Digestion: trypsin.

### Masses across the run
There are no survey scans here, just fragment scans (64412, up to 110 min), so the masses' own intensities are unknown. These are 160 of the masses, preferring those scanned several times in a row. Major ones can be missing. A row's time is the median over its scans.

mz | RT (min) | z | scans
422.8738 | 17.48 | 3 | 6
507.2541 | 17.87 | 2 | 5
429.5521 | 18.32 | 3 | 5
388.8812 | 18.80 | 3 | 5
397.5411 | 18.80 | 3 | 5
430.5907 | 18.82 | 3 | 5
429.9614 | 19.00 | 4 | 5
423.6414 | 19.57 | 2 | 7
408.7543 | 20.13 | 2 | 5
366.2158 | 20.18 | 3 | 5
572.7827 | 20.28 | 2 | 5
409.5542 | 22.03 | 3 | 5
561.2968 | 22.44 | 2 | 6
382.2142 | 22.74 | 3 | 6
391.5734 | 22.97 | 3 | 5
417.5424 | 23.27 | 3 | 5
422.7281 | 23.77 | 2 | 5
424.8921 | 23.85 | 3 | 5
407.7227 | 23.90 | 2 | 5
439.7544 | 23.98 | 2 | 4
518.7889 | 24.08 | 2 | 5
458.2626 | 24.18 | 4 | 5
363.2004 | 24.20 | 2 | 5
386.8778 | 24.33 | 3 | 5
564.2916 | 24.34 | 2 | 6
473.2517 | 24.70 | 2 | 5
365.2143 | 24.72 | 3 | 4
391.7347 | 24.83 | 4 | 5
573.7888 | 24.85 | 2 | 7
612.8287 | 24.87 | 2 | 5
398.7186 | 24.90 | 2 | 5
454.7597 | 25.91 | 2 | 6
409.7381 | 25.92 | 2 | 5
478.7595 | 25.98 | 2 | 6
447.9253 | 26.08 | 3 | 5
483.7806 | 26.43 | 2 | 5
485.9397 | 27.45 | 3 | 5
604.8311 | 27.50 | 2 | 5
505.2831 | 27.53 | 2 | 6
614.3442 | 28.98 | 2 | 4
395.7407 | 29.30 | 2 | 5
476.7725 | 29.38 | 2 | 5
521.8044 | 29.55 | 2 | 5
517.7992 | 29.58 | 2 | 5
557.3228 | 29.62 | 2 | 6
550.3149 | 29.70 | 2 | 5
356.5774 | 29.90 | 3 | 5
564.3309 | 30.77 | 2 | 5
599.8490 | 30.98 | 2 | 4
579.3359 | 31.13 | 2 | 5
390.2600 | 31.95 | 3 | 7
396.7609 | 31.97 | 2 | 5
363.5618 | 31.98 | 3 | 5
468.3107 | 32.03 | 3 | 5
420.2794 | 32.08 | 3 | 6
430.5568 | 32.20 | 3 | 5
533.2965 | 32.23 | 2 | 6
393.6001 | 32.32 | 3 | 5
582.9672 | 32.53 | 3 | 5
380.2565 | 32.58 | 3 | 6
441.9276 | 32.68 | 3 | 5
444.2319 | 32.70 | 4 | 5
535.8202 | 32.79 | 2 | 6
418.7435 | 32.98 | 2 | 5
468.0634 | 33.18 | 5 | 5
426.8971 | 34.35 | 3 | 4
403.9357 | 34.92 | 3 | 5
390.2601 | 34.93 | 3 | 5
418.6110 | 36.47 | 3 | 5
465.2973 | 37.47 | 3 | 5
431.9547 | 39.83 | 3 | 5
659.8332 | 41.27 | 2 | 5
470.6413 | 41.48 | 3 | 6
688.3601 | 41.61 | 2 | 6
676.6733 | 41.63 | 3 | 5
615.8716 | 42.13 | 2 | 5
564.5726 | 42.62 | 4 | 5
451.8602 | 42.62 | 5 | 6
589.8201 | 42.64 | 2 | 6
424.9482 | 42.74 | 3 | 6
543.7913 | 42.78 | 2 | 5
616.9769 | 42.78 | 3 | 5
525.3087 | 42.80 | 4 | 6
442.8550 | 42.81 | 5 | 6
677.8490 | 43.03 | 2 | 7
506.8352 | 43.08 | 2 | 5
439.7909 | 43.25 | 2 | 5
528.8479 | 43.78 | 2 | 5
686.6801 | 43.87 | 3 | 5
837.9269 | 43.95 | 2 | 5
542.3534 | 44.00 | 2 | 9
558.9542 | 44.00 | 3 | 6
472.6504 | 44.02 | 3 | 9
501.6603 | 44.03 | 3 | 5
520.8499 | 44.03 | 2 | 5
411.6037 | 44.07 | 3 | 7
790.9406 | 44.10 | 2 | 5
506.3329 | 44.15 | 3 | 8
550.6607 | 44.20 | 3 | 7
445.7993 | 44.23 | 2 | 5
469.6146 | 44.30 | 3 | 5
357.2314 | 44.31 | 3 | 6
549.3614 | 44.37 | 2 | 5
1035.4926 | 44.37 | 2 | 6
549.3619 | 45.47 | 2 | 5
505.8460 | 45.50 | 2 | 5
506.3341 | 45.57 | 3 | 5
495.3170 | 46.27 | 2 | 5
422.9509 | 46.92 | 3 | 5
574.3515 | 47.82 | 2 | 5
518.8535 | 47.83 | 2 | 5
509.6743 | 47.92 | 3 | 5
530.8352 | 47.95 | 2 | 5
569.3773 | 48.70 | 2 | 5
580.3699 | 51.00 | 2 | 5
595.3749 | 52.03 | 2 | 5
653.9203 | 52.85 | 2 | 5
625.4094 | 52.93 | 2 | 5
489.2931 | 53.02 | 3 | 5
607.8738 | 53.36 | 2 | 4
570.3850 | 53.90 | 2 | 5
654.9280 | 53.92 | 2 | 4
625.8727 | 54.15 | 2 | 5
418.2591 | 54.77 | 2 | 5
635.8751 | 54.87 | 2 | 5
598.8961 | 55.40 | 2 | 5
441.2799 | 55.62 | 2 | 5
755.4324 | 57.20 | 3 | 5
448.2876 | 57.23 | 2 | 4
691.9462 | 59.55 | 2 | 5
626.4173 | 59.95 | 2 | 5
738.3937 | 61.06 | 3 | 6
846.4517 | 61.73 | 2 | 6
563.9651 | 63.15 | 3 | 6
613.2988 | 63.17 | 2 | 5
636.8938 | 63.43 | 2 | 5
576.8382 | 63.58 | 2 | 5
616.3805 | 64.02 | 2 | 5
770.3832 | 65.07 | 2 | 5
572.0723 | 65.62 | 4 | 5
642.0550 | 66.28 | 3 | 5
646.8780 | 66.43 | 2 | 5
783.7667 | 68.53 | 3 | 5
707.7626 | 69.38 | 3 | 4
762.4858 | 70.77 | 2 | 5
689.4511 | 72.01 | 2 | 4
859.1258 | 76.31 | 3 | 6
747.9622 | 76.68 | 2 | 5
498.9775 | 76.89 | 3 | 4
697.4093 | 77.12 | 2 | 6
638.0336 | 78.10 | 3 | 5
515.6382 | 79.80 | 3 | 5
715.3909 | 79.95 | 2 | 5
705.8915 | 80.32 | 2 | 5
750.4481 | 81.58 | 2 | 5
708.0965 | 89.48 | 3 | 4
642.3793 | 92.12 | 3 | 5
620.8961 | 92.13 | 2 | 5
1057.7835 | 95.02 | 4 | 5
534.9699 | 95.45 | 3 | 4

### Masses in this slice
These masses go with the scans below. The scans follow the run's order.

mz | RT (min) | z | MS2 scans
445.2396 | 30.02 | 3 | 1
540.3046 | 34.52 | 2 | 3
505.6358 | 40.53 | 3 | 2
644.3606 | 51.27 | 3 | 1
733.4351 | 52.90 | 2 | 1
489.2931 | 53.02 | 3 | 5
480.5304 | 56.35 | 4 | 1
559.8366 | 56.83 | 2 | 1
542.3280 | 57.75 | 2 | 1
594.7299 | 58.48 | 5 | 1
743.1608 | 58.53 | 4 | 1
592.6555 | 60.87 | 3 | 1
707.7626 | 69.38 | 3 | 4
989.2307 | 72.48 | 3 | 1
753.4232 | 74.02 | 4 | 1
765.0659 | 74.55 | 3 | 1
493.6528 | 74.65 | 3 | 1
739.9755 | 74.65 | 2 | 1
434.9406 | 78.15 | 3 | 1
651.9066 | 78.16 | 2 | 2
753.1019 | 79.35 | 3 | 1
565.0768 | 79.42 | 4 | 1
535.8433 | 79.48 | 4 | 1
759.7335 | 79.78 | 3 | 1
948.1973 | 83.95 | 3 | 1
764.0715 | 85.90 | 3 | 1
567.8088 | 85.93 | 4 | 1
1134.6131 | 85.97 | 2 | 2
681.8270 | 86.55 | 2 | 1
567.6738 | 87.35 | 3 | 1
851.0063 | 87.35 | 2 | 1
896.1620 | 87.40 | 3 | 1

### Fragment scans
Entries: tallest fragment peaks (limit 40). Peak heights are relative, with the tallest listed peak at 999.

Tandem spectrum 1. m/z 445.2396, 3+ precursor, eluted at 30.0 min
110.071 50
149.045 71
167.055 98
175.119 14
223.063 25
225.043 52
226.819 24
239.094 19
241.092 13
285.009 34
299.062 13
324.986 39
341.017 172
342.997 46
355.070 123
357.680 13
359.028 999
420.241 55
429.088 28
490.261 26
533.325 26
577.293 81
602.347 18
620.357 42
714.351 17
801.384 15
Explained peaks: 175.119 is y1 +R; 490.261 is y4 +SVE; 577.293 is y5 +S; 714.351 is y6 +H; 357.680 is y6++; 801.384 is y7 +S; 420.241 is b1 +(tmtpro)-D; 533.325 is b2 +I; 620.357 is b3 +S; 602.347 is b3-H2O; 110.071 is H immonium
Potential peptides: {"(tmtpro)-DISHSSVER": "99%"}

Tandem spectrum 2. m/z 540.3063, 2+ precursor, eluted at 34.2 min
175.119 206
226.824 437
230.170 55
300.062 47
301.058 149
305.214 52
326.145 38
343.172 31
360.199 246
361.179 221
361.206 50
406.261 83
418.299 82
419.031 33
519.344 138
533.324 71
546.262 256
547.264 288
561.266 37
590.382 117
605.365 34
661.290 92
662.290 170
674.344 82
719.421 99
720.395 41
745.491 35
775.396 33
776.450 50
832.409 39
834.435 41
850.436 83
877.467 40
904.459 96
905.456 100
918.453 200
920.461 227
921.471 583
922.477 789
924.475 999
Explained peaks: 175.119 is y1 +R; 361.179 is y3 +GQ(deam); 561.266 is y5 +AE; 674.344 is y6 +L; 406.261 is b1 +(tmtpro)-T; 519.344 is b2 +L; 590.382 is b3 +A; 719.421 is b4 +E; 776.450 is b5 +G; 343.172 is y3-H2O; 305.214 is whole tag
Potential peptides: {"(tmtpro)-TLAEGQ(deam)R": "98%"}

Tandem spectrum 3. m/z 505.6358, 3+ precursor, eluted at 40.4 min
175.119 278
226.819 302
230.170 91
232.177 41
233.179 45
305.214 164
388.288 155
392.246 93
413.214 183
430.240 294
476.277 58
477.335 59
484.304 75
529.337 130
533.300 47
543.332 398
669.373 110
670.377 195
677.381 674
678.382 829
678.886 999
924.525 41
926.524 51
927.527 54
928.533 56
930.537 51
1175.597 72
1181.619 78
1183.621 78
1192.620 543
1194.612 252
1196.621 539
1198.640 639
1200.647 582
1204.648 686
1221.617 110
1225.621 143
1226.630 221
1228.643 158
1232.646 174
Explained peaks: 175.119 is y1 +R; 430.240 is y4 +PSA; 392.246 is b1 +(tmtpro)-S; 543.332 is b4++ +NFK(tmtpro); 413.214 is y4-NH3; 305.214 is whole tag
Potential peptides: {"(tmtpro)-SNFK(tmtpro)PSAR": "90%"}

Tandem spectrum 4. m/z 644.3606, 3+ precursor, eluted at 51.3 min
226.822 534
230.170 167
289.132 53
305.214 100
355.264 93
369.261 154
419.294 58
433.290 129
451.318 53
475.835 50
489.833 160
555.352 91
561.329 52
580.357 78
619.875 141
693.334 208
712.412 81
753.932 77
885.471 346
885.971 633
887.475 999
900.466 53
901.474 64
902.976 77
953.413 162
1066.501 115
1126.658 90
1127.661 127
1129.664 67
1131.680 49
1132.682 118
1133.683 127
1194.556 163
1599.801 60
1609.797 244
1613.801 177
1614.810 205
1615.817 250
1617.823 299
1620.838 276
Explained peaks: 693.334 is y6; 953.413 is y8 +ME; 1066.501 is y9 +L; 1194.556 is y10 +Q; 369.261 is b1++ +(tmtpro)-K(tmtpro); 433.290 is b2++ +Q; 489.833 is b3++ +L; 555.352 is b4++ +M; 619.875 is b5++ +E; 712.412 is b7++ +AN; 289.132 is y2-NH3; 753.932 is b8-H2O++; 305.214 is whole tag
Potential peptides: {"(tmtpro)-K(tmtpro)QLMEANTTMR": "99%"}

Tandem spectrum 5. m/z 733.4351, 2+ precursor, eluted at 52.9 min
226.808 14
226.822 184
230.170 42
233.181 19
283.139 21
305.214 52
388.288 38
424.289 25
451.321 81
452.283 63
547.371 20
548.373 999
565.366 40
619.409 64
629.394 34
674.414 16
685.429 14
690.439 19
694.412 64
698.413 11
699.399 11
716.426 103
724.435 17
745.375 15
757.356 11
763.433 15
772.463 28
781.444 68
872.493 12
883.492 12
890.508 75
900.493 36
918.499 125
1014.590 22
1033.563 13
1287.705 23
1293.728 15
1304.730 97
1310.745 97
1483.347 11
Explained peaks: 451.321 is y1 +K(tmtpro); 548.373 is y2 +P; 685.429 is y3 +H; 772.463 is y4 +S; 1014.590 is y6 +LE; 452.283 is b1 +(tmtpro)-F; 565.366 is b2 +L; 694.412 is b3 +E; 781.444 is b4 +S; 918.499 is b5 +H; 883.492 is y5-H2O; 763.433 is b4-H2O; 900.493 is b5-H2O; 424.289 is a1; 890.508 is a5; 724.435 is precursor-H2O++; 305.214 is whole tag
Potential peptides: {"(tmtpro)-FLESHPK(tmtpro)": "99%"}

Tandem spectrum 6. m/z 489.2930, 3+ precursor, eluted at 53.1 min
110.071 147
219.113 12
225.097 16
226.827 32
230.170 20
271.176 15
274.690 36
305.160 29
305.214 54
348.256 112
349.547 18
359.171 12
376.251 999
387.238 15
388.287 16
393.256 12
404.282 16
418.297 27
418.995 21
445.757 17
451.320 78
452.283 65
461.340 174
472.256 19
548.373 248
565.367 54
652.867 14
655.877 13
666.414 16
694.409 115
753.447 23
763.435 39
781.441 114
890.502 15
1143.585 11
The same neutral mass as scan 5, at another charge and at about the same time. Shared peaks include scan 5's b1, b2, b3, b4, y1 and y2.
Explained peaks: 451.320 is y1 +K(tmtpro); 548.373 is y2 +P; 274.690 is y2++; 452.283 is b1 +(tmtpro)-F; 565.367 is b2 +L; 694.409 is b3 +E; 781.441 is b4 +S; 763.435 is b4-H2O; 666.414 is a3; 753.447 is a4; 110.071 is H immonium; 305.214 is whole tag
Potential peptides: {"(tmtpro)-FLESHPK(tmtpro)": "99%"}

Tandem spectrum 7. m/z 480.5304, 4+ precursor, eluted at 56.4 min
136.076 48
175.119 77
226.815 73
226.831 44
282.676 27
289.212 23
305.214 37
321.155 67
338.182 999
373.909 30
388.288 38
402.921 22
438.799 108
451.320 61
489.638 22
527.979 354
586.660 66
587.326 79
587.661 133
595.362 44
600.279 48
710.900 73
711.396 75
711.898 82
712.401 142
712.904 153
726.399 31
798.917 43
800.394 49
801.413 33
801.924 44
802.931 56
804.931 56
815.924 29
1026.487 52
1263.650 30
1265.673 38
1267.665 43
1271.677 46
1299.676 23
Explained peaks: 175.119 is y1 +R; 338.182 is y2 +Y; 600.279 is y4 +FD; 800.394 is y6 +SI; 1026.487 is y8 +PE; 373.909 is b4+++; 402.921 is b5+++ +S; 489.638 is b7+++ +IF; 527.979 is b8+++ +D; 321.155 is y2-NH3; 438.799 is b2-NH3++; 595.362 is b5-NH3++; 136.076 is Y immonium; 305.214 is whole tag
Potential peptides: {"(tmtpro)-RK(tmtpro)PESIFDYR": "99%"}

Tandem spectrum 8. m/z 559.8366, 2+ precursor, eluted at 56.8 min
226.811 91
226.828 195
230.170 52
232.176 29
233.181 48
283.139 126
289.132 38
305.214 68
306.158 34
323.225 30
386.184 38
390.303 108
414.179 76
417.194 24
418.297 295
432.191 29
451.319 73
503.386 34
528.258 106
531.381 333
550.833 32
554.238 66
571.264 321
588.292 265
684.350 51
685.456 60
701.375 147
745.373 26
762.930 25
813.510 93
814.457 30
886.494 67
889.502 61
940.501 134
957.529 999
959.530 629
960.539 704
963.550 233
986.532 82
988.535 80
Explained peaks: 306.158 is y2 +MR; 588.292 is y5 +PGQ; 701.375 is y6 +I; 418.297 is b1 +(tmtpro)-I; 531.381 is b2 +I; 685.456 is b4 +PG; 813.510 is b5 +Q; 289.132 is y2-NH3; 417.194 is y3-NH3; 571.264 is y5-NH3; 684.350 is y6-NH3; 390.303 is a1; 503.386 is a2; 550.833 is precursor-H2O++; 283.139 is internal-PGQ; 414.179 is internal-PGQM; 305.214 is whole tag
Potential peptides: {"(tmtpro)-IIPGQMR": "60%"}

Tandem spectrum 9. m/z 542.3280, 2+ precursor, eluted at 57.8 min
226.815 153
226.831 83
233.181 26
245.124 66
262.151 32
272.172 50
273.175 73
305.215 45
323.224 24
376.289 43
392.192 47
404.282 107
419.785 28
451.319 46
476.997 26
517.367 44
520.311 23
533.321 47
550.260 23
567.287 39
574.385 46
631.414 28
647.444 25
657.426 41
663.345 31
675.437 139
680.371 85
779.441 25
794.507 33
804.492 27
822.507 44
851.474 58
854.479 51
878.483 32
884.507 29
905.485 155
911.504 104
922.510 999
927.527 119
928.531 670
Explained peaks: 262.151 is y2 +SR; 567.287 is y5 +GTF; 680.371 is y6 +I; 404.282 is b1 +(tmtpro)-V; 517.367 is b2 +I; 574.385 is b3 +G; 675.437 is b4 +T; 822.507 is b5 +F; 245.124 is y2-NH3; 392.192 is y3-NH3; 550.260 is y5-NH3; 663.345 is y6-NH3; 657.426 is b4-H2O; 804.492 is b5-H2O; 376.289 is a1; 647.444 is a4; 794.507 is a5; 533.321 is precursor-H2O++; 305.215 is whole tag
Potential peptides: {"(tmtpro)-VIGTFSR": "99%"}

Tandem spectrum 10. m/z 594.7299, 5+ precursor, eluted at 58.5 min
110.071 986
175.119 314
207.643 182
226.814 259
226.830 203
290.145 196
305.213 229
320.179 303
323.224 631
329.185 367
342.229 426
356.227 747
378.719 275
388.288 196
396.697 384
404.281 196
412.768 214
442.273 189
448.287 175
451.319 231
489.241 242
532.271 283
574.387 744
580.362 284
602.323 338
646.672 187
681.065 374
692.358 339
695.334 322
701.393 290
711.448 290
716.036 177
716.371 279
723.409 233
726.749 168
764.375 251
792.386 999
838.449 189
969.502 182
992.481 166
Explained peaks: 175.119 is y1 +R; 290.145 is y2 +D; 532.271 is y4 +LE; 695.334 is y5 +Y; 792.386 is y6 +P; 396.697 is y6++; 969.502 is y13++; 646.672 is y13+++; 692.358 is y14+++ +H; 716.036 is y15+++ +A; 404.281 is b1 +(tmtpro)-V; 574.387 is b3 +IG; 711.448 is b4 +H; 356.227 is b4++; 412.768 is b5++ +L; 448.287 is b6++ +A; 723.409 is b11++; 681.065 is b13+++ +YK(tmtpro); 726.749 is b14+++ +H; 110.071 is H immonium; 305.213 is whole tag; 716.371 is y15+++ isotope
Potential peptides: {"(tmtpro)-VIGHLAHGNLEYK(tmtpro)HPYLEDR": "99%"}

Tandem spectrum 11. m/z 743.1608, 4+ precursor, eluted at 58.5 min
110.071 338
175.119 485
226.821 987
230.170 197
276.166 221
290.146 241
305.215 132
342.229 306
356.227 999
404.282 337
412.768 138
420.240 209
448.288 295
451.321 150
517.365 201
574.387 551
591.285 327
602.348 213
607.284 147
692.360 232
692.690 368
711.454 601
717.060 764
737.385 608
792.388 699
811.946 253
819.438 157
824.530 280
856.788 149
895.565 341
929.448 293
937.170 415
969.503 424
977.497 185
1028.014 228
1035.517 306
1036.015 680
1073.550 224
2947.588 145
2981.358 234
The same neutral mass as scan 10, at another charge and at about the same time. The peaks in common include that scan's b4++, b5++, b6++, y1, y2, y6, y13++ and y14+++.
Explained peaks: 175.119 is y1 +R; 290.146 is y2 +D; 792.388 is y6; 929.448 is y7 +H; 969.503 is y13++; 692.360 is y14+++ +H; 1073.550 is y15++ +A; 404.282 is b1 +(tmtpro)-V; 517.365 is b2 +I; 574.387 is b3 +G; 356.227 is b4++ +H; 824.530 is b5 +L; 412.768 is b5++; 895.565 is b6 +A; 448.288 is b6++; 602.348 is b9++ +HGN; 110.071 is H immonium; 305.215 is whole tag; 692.690 is y14+++ isotope
Potential peptides: {"(tmtpro)-VIGHLAHGNLEYK(tmtpro)HPYLEDR": "99%"}

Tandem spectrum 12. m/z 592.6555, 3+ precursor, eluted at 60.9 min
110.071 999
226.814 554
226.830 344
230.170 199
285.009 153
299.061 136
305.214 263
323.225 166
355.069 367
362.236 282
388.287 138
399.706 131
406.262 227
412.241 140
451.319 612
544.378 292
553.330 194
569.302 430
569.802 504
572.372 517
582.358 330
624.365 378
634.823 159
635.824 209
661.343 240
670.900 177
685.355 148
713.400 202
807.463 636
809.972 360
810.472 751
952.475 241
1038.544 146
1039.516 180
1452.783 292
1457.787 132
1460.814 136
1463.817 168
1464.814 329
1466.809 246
Explained peaks: 661.343 is y5; 399.706 is y6++ +H; 952.475 is y8 +PG; 1039.516 is y9 +S; 406.262 is b1 +(tmtpro)-T; 553.330 is b2 +F; 624.365 is b3 +A; 110.071 is H immonium; 305.214 is whole tag
Potential peptides: {"(tmtpro)-TFAISPGHMNQLR": "99%"}

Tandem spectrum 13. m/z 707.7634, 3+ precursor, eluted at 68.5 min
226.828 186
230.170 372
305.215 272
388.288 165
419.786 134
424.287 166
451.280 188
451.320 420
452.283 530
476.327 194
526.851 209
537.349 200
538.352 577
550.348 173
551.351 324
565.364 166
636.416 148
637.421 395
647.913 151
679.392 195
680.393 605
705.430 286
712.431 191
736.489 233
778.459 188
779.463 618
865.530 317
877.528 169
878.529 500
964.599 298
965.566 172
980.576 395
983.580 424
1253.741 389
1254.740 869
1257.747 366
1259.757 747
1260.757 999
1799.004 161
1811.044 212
Explained peaks: 451.320 is y1 +K(tmtpro); 565.364 is y2 +N; 712.431 is y3 +F; 419.786 is b2++ +(tmtpro)-K(tmtpro)T; 476.327 is b3++ +I; 526.851 is b4++ +T; 647.913 is b6++ +LE; 705.430 is b7++ +D; 305.215 is whole tag
Potential peptides: {"(tmtpro)-K(tmtpro)TITLEDFNK(tmtpro)": "90%"}
Likely co-fragmented peptide: (tmtpro)-FVEVVSK(tmtpro), charge 2, m/z 708.44; its peaks: 538.352 is y2; 551.351 is b2; 637.421 is y3; 680.393 is b3; 736.489 is y4; 779.463 is b4; 865.530 is y5; 878.529 is b5; 964.599 is y6; 965.566 is b6

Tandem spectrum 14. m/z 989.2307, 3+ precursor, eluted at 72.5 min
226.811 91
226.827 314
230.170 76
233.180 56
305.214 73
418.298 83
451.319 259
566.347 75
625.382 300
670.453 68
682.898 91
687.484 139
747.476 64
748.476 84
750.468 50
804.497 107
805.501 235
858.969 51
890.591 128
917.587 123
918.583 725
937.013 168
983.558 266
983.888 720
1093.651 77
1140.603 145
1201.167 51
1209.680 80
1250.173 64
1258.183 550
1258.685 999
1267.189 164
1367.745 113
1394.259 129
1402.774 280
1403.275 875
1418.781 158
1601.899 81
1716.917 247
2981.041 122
Explained peaks: 451.319 is y1 +K(tmtpro); 566.347 is y2 +D; 750.468 is y4 +AL; 1093.651 is y7 +PFV; 625.382 is y8++ +R; 682.898 is y9++ +D; 418.298 is b1 +(tmtpro)-I; 687.484 is b3 +IR; 1601.899 is b12; 1716.917 is b13 +D; 858.969 is b13++; 937.013 is b14++ +R; 1258.183 is b20++; 670.453 is b3-NH3; 983.558 is precursor-NH3+++; 305.214 is whole tag; 983.888 is precursor-NH3+++ isotope; 1258.685 is b20++ isotope
Potential peptides: {"(tmtpro)-IIRPSANYVGPEDRPFVALDK(tmtpro)": "90%"}

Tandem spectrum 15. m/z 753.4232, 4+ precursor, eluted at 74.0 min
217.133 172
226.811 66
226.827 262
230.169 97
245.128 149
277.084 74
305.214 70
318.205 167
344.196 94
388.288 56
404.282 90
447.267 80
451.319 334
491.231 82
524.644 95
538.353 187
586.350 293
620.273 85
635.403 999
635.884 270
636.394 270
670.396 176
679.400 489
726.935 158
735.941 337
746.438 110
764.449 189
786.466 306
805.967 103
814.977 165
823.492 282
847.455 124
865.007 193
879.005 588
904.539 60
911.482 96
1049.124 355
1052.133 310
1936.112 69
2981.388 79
Explained peaks: 451.319 is y1 +K(tmtpro); 538.353 is y2 +S; 635.403 is y3 +P; 318.205 is y3++; 764.449 is y4 +E; 911.482 is y5 +M(ox); 586.350 is b5++; 635.884 is b6++ +V; 679.400 is b7++ +S; 735.941 is b8++ +L; 786.466 is b9++ +T; 814.977 is b10++ +G; 879.005 is b11++ +Q; 746.438 is y4-H2O; 670.396 is b7-H2O++; 726.935 is b8-H2O++; 805.967 is b10-H2O++; 217.133 is internal-PF-CO; 245.128 is internal-PF; 277.084 is internal-M(ox)E; 344.196 is internal-PFV; 491.231 is internal-PFVM(ox); 620.273 is internal-PFVM(ox)E; 305.214 is whole tag
Potential peptides: {"(tmtpro)-K(tmtpro)FTGEVSLTGQPFVM(ox)EPSK(tmtpro)": "99%"}

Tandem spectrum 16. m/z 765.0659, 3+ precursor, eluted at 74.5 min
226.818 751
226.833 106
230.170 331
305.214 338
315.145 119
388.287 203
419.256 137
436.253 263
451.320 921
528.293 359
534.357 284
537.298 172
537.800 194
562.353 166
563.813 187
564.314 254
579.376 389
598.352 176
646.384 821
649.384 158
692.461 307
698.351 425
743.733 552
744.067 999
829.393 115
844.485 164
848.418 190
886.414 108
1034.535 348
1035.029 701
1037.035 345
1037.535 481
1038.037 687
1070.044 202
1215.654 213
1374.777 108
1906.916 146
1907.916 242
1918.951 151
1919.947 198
Explained peaks: 451.320 is y1 +K(tmtpro); 598.352 is y2 +M(ox); 436.253 is b1 +(tmtpro)-M; 698.351 is b3 +FD; 829.393 is b4 +M; 886.414 is b5 +G; 848.418 is b9++; 534.357 is y2-CH4SO; 649.384 is y3-CH4SO; 743.733 is precursor-CH4SO+++; 305.214 is whole tag; 744.067 is precursor-CH4SO+++ isotope
Potential peptides: {"(tmtpro)-MFDMGFK(tmtpro)DDM(ox)K(tmtpro)": "99%"}

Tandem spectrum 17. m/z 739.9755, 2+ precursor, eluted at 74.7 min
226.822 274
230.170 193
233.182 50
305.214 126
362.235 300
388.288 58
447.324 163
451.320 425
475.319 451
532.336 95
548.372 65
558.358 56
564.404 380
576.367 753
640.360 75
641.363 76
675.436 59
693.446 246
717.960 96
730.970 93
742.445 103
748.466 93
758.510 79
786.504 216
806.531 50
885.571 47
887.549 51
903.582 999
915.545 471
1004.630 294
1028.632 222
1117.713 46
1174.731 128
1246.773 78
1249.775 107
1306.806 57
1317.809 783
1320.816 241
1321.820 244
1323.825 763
Explained peaks: 451.320 is y1 +K(tmtpro); 564.404 is y2 +L; 693.446 is y3 +E; 806.531 is y4 +L; 903.582 is y5 +P; 1004.630 is y6 +T; 1117.713 is y7 +I; 362.235 is b1 +(tmtpro)-G; 475.319 is b2 +I; 576.367 is b3 +T; 786.504 is b5 +PL; 915.545 is b6 +E; 1028.632 is b7 +L; 675.436 is y3-H2O; 885.571 is y5-H2O; 558.358 is b3-H2O; 447.324 is a2; 548.372 is a3; 758.510 is a5; 887.549 is a6; 730.970 is precursor-H2O++; 305.214 is whole tag
Potential peptides: {"(tmtpro)-GITPLELK(tmtpro)": "99%"}

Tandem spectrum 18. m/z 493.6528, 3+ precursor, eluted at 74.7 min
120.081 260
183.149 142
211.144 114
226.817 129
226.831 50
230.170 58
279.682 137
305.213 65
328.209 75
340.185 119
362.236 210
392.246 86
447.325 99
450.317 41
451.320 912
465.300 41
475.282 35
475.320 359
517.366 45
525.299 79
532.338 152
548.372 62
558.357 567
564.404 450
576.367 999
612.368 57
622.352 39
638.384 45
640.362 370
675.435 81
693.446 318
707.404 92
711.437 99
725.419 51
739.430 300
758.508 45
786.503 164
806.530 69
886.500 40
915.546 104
Same neutral mass as scan 17, in a different charge state and at about the same time. Recurring here: scan 17's b2, b3, b5, b6, y1, y2, y3 and y4.
Explained peaks: 451.320 is y1 +K(tmtpro); 564.404 is y2 +L; 693.446 is y3 +E; 806.530 is y4 +L; 362.236 is b1 +(tmtpro)-G; 475.320 is b2 +I; 576.367 is b3 +T; 786.503 is b5 +PL; 915.546 is b6 +E; 675.435 is y3-H2O; 558.357 is b3-H2O; 447.325 is a2; 548.372 is a3; 758.508 is a5; 183.149 is internal-PL-CO; 211.144 is internal-PL; 340.185 is internal-PLE; 305.213 is whole tag
Potential peptides: {"(tmtpro)-GITPLELK(tmtpro)": "99%"}

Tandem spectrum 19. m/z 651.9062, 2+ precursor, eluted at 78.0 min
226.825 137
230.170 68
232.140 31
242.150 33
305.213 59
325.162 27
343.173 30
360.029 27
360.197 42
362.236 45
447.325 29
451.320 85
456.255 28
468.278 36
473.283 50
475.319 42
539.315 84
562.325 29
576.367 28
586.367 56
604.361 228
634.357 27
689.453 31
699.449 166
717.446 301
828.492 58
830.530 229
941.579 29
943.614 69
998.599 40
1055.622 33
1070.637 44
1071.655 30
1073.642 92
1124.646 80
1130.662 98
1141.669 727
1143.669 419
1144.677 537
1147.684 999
Explained peaks: 232.140 is y2 +GR; 360.197 is y3 +Q; 473.283 is y4 +L; 586.367 is y5 +I; 699.449 is y6 +I; 828.492 is y7 +E; 941.579 is y8 +L; 362.236 is b1 +(tmtpro)-G; 475.319 is b2 +L; 604.361 is b3 +E; 717.446 is b4 +I; 830.530 is b5 +I; 943.614 is b6 +L; 343.173 is y3-NH3; 456.255 is y4-NH3; 447.325 is a2; 576.367 is a3; 689.453 is a4; 305.213 is whole tag
Potential peptides: {"(tmtpro)-GLEIILQGR": "99%"}

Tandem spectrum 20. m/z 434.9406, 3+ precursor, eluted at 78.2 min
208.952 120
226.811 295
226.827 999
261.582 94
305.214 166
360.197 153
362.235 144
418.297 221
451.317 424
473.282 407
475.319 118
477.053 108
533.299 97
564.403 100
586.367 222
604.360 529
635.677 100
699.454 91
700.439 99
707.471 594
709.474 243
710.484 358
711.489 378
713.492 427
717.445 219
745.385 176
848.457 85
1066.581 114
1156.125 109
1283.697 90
The same neutral mass as scan 19, at another charge and at about the same time. Shared peaks include scan 19's b1, b2, b3, b4, y3, y4, y5 and y6.
Explained peaks: 360.197 is y3 +QGR; 473.282 is y4 +L; 586.367 is y5 +I; 699.454 is y6 +I; 362.235 is b1 +(tmtpro)-G; 475.319 is b2 +L; 604.360 is b3 +E; 717.445 is b4 +I; 305.214 is whole tag
Potential peptides: {"(tmtpro)-GLEIILQGR": "99%"}

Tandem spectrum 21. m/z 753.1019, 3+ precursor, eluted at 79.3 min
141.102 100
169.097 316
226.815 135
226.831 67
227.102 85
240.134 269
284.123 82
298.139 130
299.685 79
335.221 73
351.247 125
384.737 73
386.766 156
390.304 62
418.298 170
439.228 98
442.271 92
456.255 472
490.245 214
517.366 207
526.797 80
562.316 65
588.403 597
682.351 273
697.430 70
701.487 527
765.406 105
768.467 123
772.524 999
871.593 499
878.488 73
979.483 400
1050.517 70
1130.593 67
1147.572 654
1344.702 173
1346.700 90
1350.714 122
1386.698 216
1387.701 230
Explained peaks: 456.255 is y4; 682.351 is y6 +PE; 979.483 is y9 +PEA; 490.245 is y9++; 1050.517 is y10 +A; 1147.572 is y11 +P; 1386.698 is y14 +PAA; 418.298 is b1 +(tmtpro)-L; 517.366 is b2 +V; 588.403 is b3 +A; 701.487 is b4 +L; 772.524 is b5 +A; 871.593 is b6 +V; 439.228 is y4-NH3; 390.304 is a1; 141.102 is internal-PA-CO; 169.097 is internal-PA; 227.102 is internal-PE; 240.134 is internal-PAA; 298.139 is internal-APE; 1387.701 is y14 isotope
Potential peptides: {"(tmtpro)-LVALAVPAAPAPEAPEPPSR": "99%"}

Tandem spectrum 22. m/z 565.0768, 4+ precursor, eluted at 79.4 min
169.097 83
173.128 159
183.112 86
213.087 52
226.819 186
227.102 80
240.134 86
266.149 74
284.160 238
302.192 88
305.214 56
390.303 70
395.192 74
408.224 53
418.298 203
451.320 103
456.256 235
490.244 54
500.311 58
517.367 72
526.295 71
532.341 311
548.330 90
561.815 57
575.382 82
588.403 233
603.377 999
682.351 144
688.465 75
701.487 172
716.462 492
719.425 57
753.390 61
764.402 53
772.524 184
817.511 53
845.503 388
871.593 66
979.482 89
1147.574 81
The same neutral mass as scan 21, in a different charge state and at about the same time. Shared peaks include that scan's b4, b5, b6, y4, y6, y9, y9++ and y11.
Explained peaks: 456.256 is y4; 682.351 is y6 +PE; 753.390 is y7 +A; 979.482 is y9 +PE; 490.244 is y9++; 1147.574 is y11 +PA; 418.298 is b1 +(tmtpro)-L; 517.367 is b2 +V; 588.403 is b3 +A; 701.487 is b4 +L; 772.524 is b5 +A; 871.593 is b6 +V; 390.303 is a1; 240.134 is internal-PAA; 266.149 is internal-PAP; 395.192 is internal-PAPE; 408.224 is internal-PAAPA; 305.214 is whole tag
Potential peptides: {"(tmtpro)-LVALAVPAAPAPEAPEPPSR": "99%"}

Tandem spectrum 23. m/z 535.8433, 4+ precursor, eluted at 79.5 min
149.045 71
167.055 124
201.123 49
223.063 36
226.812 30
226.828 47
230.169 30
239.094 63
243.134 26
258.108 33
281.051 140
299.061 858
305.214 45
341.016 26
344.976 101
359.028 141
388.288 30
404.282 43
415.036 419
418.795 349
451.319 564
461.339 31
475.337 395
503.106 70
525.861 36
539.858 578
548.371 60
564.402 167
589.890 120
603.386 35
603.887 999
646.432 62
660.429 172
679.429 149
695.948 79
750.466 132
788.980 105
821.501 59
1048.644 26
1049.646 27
Explained peaks: 451.319 is y1 +K(tmtpro); 564.402 is y2 +I; 679.429 is y3 +D; 750.466 is y4 +A; 821.501 is y5 +A; 404.282 is b1 +(tmtpro)-V; 418.795 is b2++ +K(tmtpro); 475.337 is b3++ +L; 539.858 is b4++ +E; 603.887 is b5++ +Q; 660.429 is b6++ +I; 695.948 is b7++ +A; 788.980 is b9++ +AD; 243.134 is internal-LE; 258.108 is internal-EQ; 305.214 is whole tag
Potential peptides: {"(tmtpro)-VK(tmtpro)LEQIAADIK(tmtpro)": "99%"}

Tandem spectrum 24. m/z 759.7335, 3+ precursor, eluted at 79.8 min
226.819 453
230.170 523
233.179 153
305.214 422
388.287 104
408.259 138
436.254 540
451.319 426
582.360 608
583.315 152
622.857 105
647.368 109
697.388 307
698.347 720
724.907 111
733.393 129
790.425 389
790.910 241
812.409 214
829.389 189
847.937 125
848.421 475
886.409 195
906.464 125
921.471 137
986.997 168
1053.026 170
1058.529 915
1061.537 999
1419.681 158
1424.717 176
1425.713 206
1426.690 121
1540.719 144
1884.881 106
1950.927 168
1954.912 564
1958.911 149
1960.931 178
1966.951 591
Against scan 16, this peptide measures about 16.00 Da lighter. Shared peaks include that scan's b1, b3, b4, b5, b9++ and y1. Moved by the same mass: scan 16's y2 to 582.360.
Explained peaks: 451.319 is y1 +K(tmtpro); 582.360 is y2 +M; 697.388 is y3 +D; 812.409 is y4 +D; 622.857 is y5++ +K(tmtpro); 724.907 is y7++ +GF; 790.425 is y8++ +M; 847.937 is y9++ +D; 921.471 is y10++ +F; 436.254 is b1 +(tmtpro)-M; 583.315 is b2 +F; 698.347 is b3 +D; 829.389 is b4 +M; 886.409 is b5 +G; 733.393 is b7++ +FK(tmtpro); 790.910 is b8++ +D; 848.421 is b9++ +D; 408.259 is a1; 305.214 is whole tag
Potential peptides: {"(tmtpro)-MFDMGFK(tmtpro)DDMK(tmtpro)": "99%"}

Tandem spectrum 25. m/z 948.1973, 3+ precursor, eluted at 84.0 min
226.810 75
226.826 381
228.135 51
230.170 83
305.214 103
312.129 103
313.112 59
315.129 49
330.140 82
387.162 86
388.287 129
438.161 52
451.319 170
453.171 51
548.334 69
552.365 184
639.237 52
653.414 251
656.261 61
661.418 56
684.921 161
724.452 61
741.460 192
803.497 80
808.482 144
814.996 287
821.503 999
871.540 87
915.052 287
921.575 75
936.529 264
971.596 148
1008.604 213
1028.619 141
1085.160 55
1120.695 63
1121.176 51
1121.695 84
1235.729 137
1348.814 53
Explained peaks: 451.319 is y1 +K(tmtpro); 552.365 is y2 +T; 653.414 is y3 +T; 724.452 is y4 +A; 821.503 is y5 +P; 936.529 is y6 +D; 684.921 is y7++ +K(tmtpro); 741.460 is y8++ +L; 814.996 is y9++ +F; 871.540 is y10++ +L; 915.052 is y11++ +S; 971.596 is y12++ +L; 1028.619 is y13++ +N; 1085.160 is y14++ +L; 330.140 is b3 +NSQ; 387.162 is b4 +G; 803.497 is y5-H2O; 312.129 is b3-H2O; 313.112 is b3-NH3; 656.261 is b7-H2O; 228.135 is internal-LN; 315.129 is internal-QGE; 548.334 is internal-K(tmtpro)D; 661.418 is internal-LK(tmtpro)D; 808.482 is internal-FLK(tmtpro)D; 305.214 is whole tag
Potential peptides: {"NSQGESALNLSLFLK(tmtpro)DPATTK(tmtpro)": "99%"}

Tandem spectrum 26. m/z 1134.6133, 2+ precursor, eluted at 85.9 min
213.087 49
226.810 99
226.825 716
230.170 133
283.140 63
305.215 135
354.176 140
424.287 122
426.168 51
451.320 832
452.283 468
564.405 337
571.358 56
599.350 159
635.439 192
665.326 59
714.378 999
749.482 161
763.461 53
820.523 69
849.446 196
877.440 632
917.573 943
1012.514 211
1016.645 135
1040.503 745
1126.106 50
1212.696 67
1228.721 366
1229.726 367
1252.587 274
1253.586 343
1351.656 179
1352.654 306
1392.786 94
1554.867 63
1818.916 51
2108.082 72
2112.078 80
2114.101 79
Explained peaks: 451.320 is y1 +K(tmtpro); 564.405 is y2 +I; 635.439 is y3 +A; 749.482 is y4 +N; 820.523 is y5 +A; 917.573 is y6 +P; 1016.645 is y7 +V; 1228.721 is y9 +PD; 452.283 is b1 +(tmtpro)-F; 599.350 is b2 +F; 714.378 is b3 +D; 877.440 is b4 +Y; 1040.503 is b5 +Y; 1252.587 is b7 +PD; 1351.656 is b8 +V; 424.287 is a1; 571.358 is a2; 849.446 is a4; 1012.514 is a5; 1126.106 is precursor-NH3++; 213.087 is internal-PD; 283.140 is internal-PAN; 354.176 is internal-PANA; 426.168 is internal-FDY; 305.215 is whole tag; 1229.726 is y9 isotope; 1253.586 is b7 isotope
Potential peptides: {"(tmtpro)-FFDYYPDVPANAIK(tmtpro)": "99%"}

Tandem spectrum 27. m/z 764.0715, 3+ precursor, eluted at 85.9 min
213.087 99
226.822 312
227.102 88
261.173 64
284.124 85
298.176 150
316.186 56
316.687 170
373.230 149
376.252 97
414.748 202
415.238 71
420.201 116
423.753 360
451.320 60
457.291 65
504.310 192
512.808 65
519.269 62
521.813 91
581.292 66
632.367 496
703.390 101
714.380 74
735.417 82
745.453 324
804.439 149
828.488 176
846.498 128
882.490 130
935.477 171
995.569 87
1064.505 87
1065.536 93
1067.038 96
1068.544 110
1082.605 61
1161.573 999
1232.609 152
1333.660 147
Explained peaks: none made
Potential peptides: unassigned

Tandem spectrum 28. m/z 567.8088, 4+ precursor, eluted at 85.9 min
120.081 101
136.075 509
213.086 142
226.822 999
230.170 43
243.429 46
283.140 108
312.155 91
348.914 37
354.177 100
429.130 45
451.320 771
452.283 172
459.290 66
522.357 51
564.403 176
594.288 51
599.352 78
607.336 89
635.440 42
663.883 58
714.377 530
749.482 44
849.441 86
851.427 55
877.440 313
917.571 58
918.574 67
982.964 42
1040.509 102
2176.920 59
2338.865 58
Same neutral mass as scan 26, at another charge and at about the same time. Shared peaks include that scan's b3, b4, b5, y1, y2, y3, y4 and y6.
Explained peaks: 451.320 is y1 +K(tmtpro); 564.403 is y2 +I; 635.440 is y3 +A; 749.482 is y4 +N; 917.571 is y6 +PA; 459.290 is y6++; 452.283 is b1 +(tmtpro)-F; 599.352 is b2 +F; 714.377 is b3 +D; 877.440 is b4 +Y; 1040.509 is b5 +Y; 849.441 is a4; 213.086 is internal-PD; 283.140 is internal-PAN; 312.155 is internal-PDV; 354.177 is internal-PANA; 594.288 is internal-PDVPAN; 120.081 is F immonium; 136.075 is Y immonium; 918.574 is y6 isotope
Potential peptides: {"(tmtpro)-FFDYYPDVPANAIK(tmtpro)": "99%"}

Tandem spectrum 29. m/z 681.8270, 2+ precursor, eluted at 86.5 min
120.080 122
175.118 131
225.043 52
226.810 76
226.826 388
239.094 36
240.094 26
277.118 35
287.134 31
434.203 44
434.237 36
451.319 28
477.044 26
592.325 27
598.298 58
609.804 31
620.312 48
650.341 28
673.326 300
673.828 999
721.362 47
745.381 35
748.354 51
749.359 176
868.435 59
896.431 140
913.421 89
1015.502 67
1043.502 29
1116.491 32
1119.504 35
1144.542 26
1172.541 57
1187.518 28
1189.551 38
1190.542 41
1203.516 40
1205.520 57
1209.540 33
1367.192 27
Explained peaks: none made
Potential peptides: no reliable match

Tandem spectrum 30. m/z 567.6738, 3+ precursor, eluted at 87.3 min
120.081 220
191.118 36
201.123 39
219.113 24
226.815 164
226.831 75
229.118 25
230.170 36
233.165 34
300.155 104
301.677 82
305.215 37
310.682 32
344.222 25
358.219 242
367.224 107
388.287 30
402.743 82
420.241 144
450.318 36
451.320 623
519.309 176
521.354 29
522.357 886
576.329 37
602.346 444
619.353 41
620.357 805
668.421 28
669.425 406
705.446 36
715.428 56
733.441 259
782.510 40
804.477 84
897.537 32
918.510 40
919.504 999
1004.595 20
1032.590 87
Explained peaks: 451.320 is y1 +K(tmtpro); 522.357 is y2 +A; 669.425 is y3 +F; 782.510 is y4 +L; 897.537 is y5 +D; 420.241 is b1 +(tmtpro)-D; 519.309 is b2 +V; 620.357 is b3 +T; 733.441 is b4 +I; 804.477 is b5 +A; 919.504 is b6 +D; 1032.590 is b7 +L; 602.346 is b3-H2O; 715.428 is b4-H2O; 705.446 is a4; 1004.595 is a7; 191.118 is internal-FA-CO; 201.123 is internal-VT; 219.113 is internal-FA; 229.118 is internal-DL; 300.155 is internal-IAD; 120.081 is F immonium; 305.215 is whole tag
Potential peptides: {"(tmtpro)-DVTIADLFAK(tmtpro)": "99%"}

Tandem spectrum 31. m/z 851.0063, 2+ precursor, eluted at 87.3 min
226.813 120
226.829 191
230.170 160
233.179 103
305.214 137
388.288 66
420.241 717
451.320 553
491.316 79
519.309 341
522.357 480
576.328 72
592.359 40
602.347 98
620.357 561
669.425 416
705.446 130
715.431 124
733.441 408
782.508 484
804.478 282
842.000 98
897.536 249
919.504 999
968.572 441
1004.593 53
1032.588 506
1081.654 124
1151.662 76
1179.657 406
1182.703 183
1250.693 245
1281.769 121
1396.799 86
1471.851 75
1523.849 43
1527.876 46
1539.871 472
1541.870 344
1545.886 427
The same neutral mass as scan 30, in a different charge state and at about the same time. Shared peaks include that scan's b5, b6, b7, y1, y2, y3, y4 and y5.
Explained peaks: 451.320 is y1 +K(tmtpro); 522.357 is y2 +A; 669.425 is y3 +F; 782.508 is y4 +L; 897.536 is y5 +D; 968.572 is y6 +A; 1081.654 is y7 +I; 1182.703 is y8 +T; 1281.769 is y9 +V; 420.241 is b1 +(tmtpro)-D; 519.309 is b2 +V; 620.357 is b3 +T; 733.441 is b4 +I; 804.478 is b5 +A; 919.504 is b6 +D; 1032.588 is b7 +L; 1179.657 is b8 +F; 1250.693 is b9 +A; 602.347 is b3-H2O; 715.431 is b4-H2O; 491.316 is a2; 592.359 is a3; 705.446 is a4; 1004.593 is a7; 1151.662 is a8; 842.000 is precursor-H2O++; 305.214 is whole tag
Potential peptides: {"(tmtpro)-DVTIADLFAK(tmtpro)": "99%"}

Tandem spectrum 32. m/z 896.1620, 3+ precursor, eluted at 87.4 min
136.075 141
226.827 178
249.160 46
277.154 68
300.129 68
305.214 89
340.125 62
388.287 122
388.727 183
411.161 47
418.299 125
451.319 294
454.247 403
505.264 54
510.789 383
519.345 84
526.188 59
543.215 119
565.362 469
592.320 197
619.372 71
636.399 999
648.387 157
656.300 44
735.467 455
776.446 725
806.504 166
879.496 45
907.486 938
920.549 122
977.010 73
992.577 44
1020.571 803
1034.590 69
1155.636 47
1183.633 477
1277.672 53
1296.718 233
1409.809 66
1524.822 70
Explained peaks: 451.319 is y1 +K(tmtpro); 565.362 is y2 +N; 636.399 is y3 +A; 735.467 is y4 +V; 806.504 is y5 +A; 920.549 is y6 +N; 1034.590 is y7 +N; 1277.672 is y9 +DQ; 418.299 is b1 +(tmtpro)-L; 519.345 is b2 +T; 648.387 is b3 +E; 776.446 is b4 +Q; 907.486 is b5 +M; 1020.571 is b6 +I; 1183.633 is b7 +Y; 1296.718 is b8 +L; 1409.809 is b9 +L; 1524.822 is b10 +D; 619.372 is y3-NH3; 879.496 is a5; 992.577 is a6; 1155.636 is a7; 249.160 is internal-IY-CO; 277.154 is internal-IY; 300.129 is internal-NNA; 505.264 is internal-YLLD; 136.075 is Y immonium; 305.214 is whole tag
Potential peptides: {"(tmtpro)-LTEQMIYLLDQNNAVANK(tmtpro)": "99%"}

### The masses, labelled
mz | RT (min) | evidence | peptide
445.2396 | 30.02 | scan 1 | (tmtpro)-DISHSSVER
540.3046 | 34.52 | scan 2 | (tmtpro)-TLAEGQ(deam)R
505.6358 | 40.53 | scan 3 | (tmtpro)-SNFK(tmtpro)PSAR
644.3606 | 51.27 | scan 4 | (tmtpro)-K(tmtpro)QLMEANTTMR
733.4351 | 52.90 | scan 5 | (tmtpro)-FLESHPK(tmtpro)
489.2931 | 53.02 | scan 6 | (tmtpro)-FLESHPK(tmtpro)
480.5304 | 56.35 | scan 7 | (tmtpro)-RK(tmtpro)PESIFDYR
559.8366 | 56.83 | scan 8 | (tmtpro)-IIPGQMR (uncertain)
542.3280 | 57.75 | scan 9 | (tmtpro)-VIGTFSR
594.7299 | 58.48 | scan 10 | (tmtpro)-VIGHLAHGNLEYK(tmtpro)HPYLEDR
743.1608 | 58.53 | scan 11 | (tmtpro)-VIGHLAHGNLEYK(tmtpro)HPYLEDR
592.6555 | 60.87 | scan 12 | (tmtpro)-TFAISPGHMNQLR
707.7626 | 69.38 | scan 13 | (tmtpro)-K(tmtpro)TITLEDFNK(tmtpro)
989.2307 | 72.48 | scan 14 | (tmtpro)-IIRPSANYVGPEDRPFVALDK(tmtpro)
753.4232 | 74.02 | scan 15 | (tmtpro)-K(tmtpro)FTGEVSLTGQPFVM(ox)EPSK(tmtpro)
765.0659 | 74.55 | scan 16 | (tmtpro)-MFDMGFK(tmtpro)DDM(ox)K(tmtpro)
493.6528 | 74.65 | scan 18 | (tmtpro)-GITPLELK(tmtpro)
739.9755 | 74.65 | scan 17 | (tmtpro)-GITPLELK(tmtpro)
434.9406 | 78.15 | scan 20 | (tmtpro)-GLEIILQGR
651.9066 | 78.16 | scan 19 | (tmtpro)-GLEIILQGR
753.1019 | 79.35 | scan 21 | (tmtpro)-LVALAVPAAPAPEAPEPPSR
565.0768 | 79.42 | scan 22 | (tmtpro)-LVALAVPAAPAPEAPEPPSR
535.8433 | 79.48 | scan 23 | (tmtpro)-VK(tmtpro)LEQIAADIK(tmtpro)
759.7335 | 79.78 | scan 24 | (tmtpro)-MFDMGFK(tmtpro)DDMK(tmtpro)
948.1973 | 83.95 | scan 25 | NSQGESALNLSLFLK(tmtpro)DPATTK(tmtpro)
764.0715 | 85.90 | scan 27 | not assigned
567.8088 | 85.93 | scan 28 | (tmtpro)-FFDYYPDVPANAIK(tmtpro)
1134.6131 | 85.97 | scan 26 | (tmtpro)-FFDYYPDVPANAIK(tmtpro)
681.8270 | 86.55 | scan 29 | not assigned
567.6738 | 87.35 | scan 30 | (tmtpro)-DVTIADLFAK(tmtpro)
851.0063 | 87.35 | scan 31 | (tmtpro)-DVTIADLFAK(tmtpro)
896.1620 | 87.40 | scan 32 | (tmtpro)-LTEQMIYLLDQNNAVANK(tmtpro)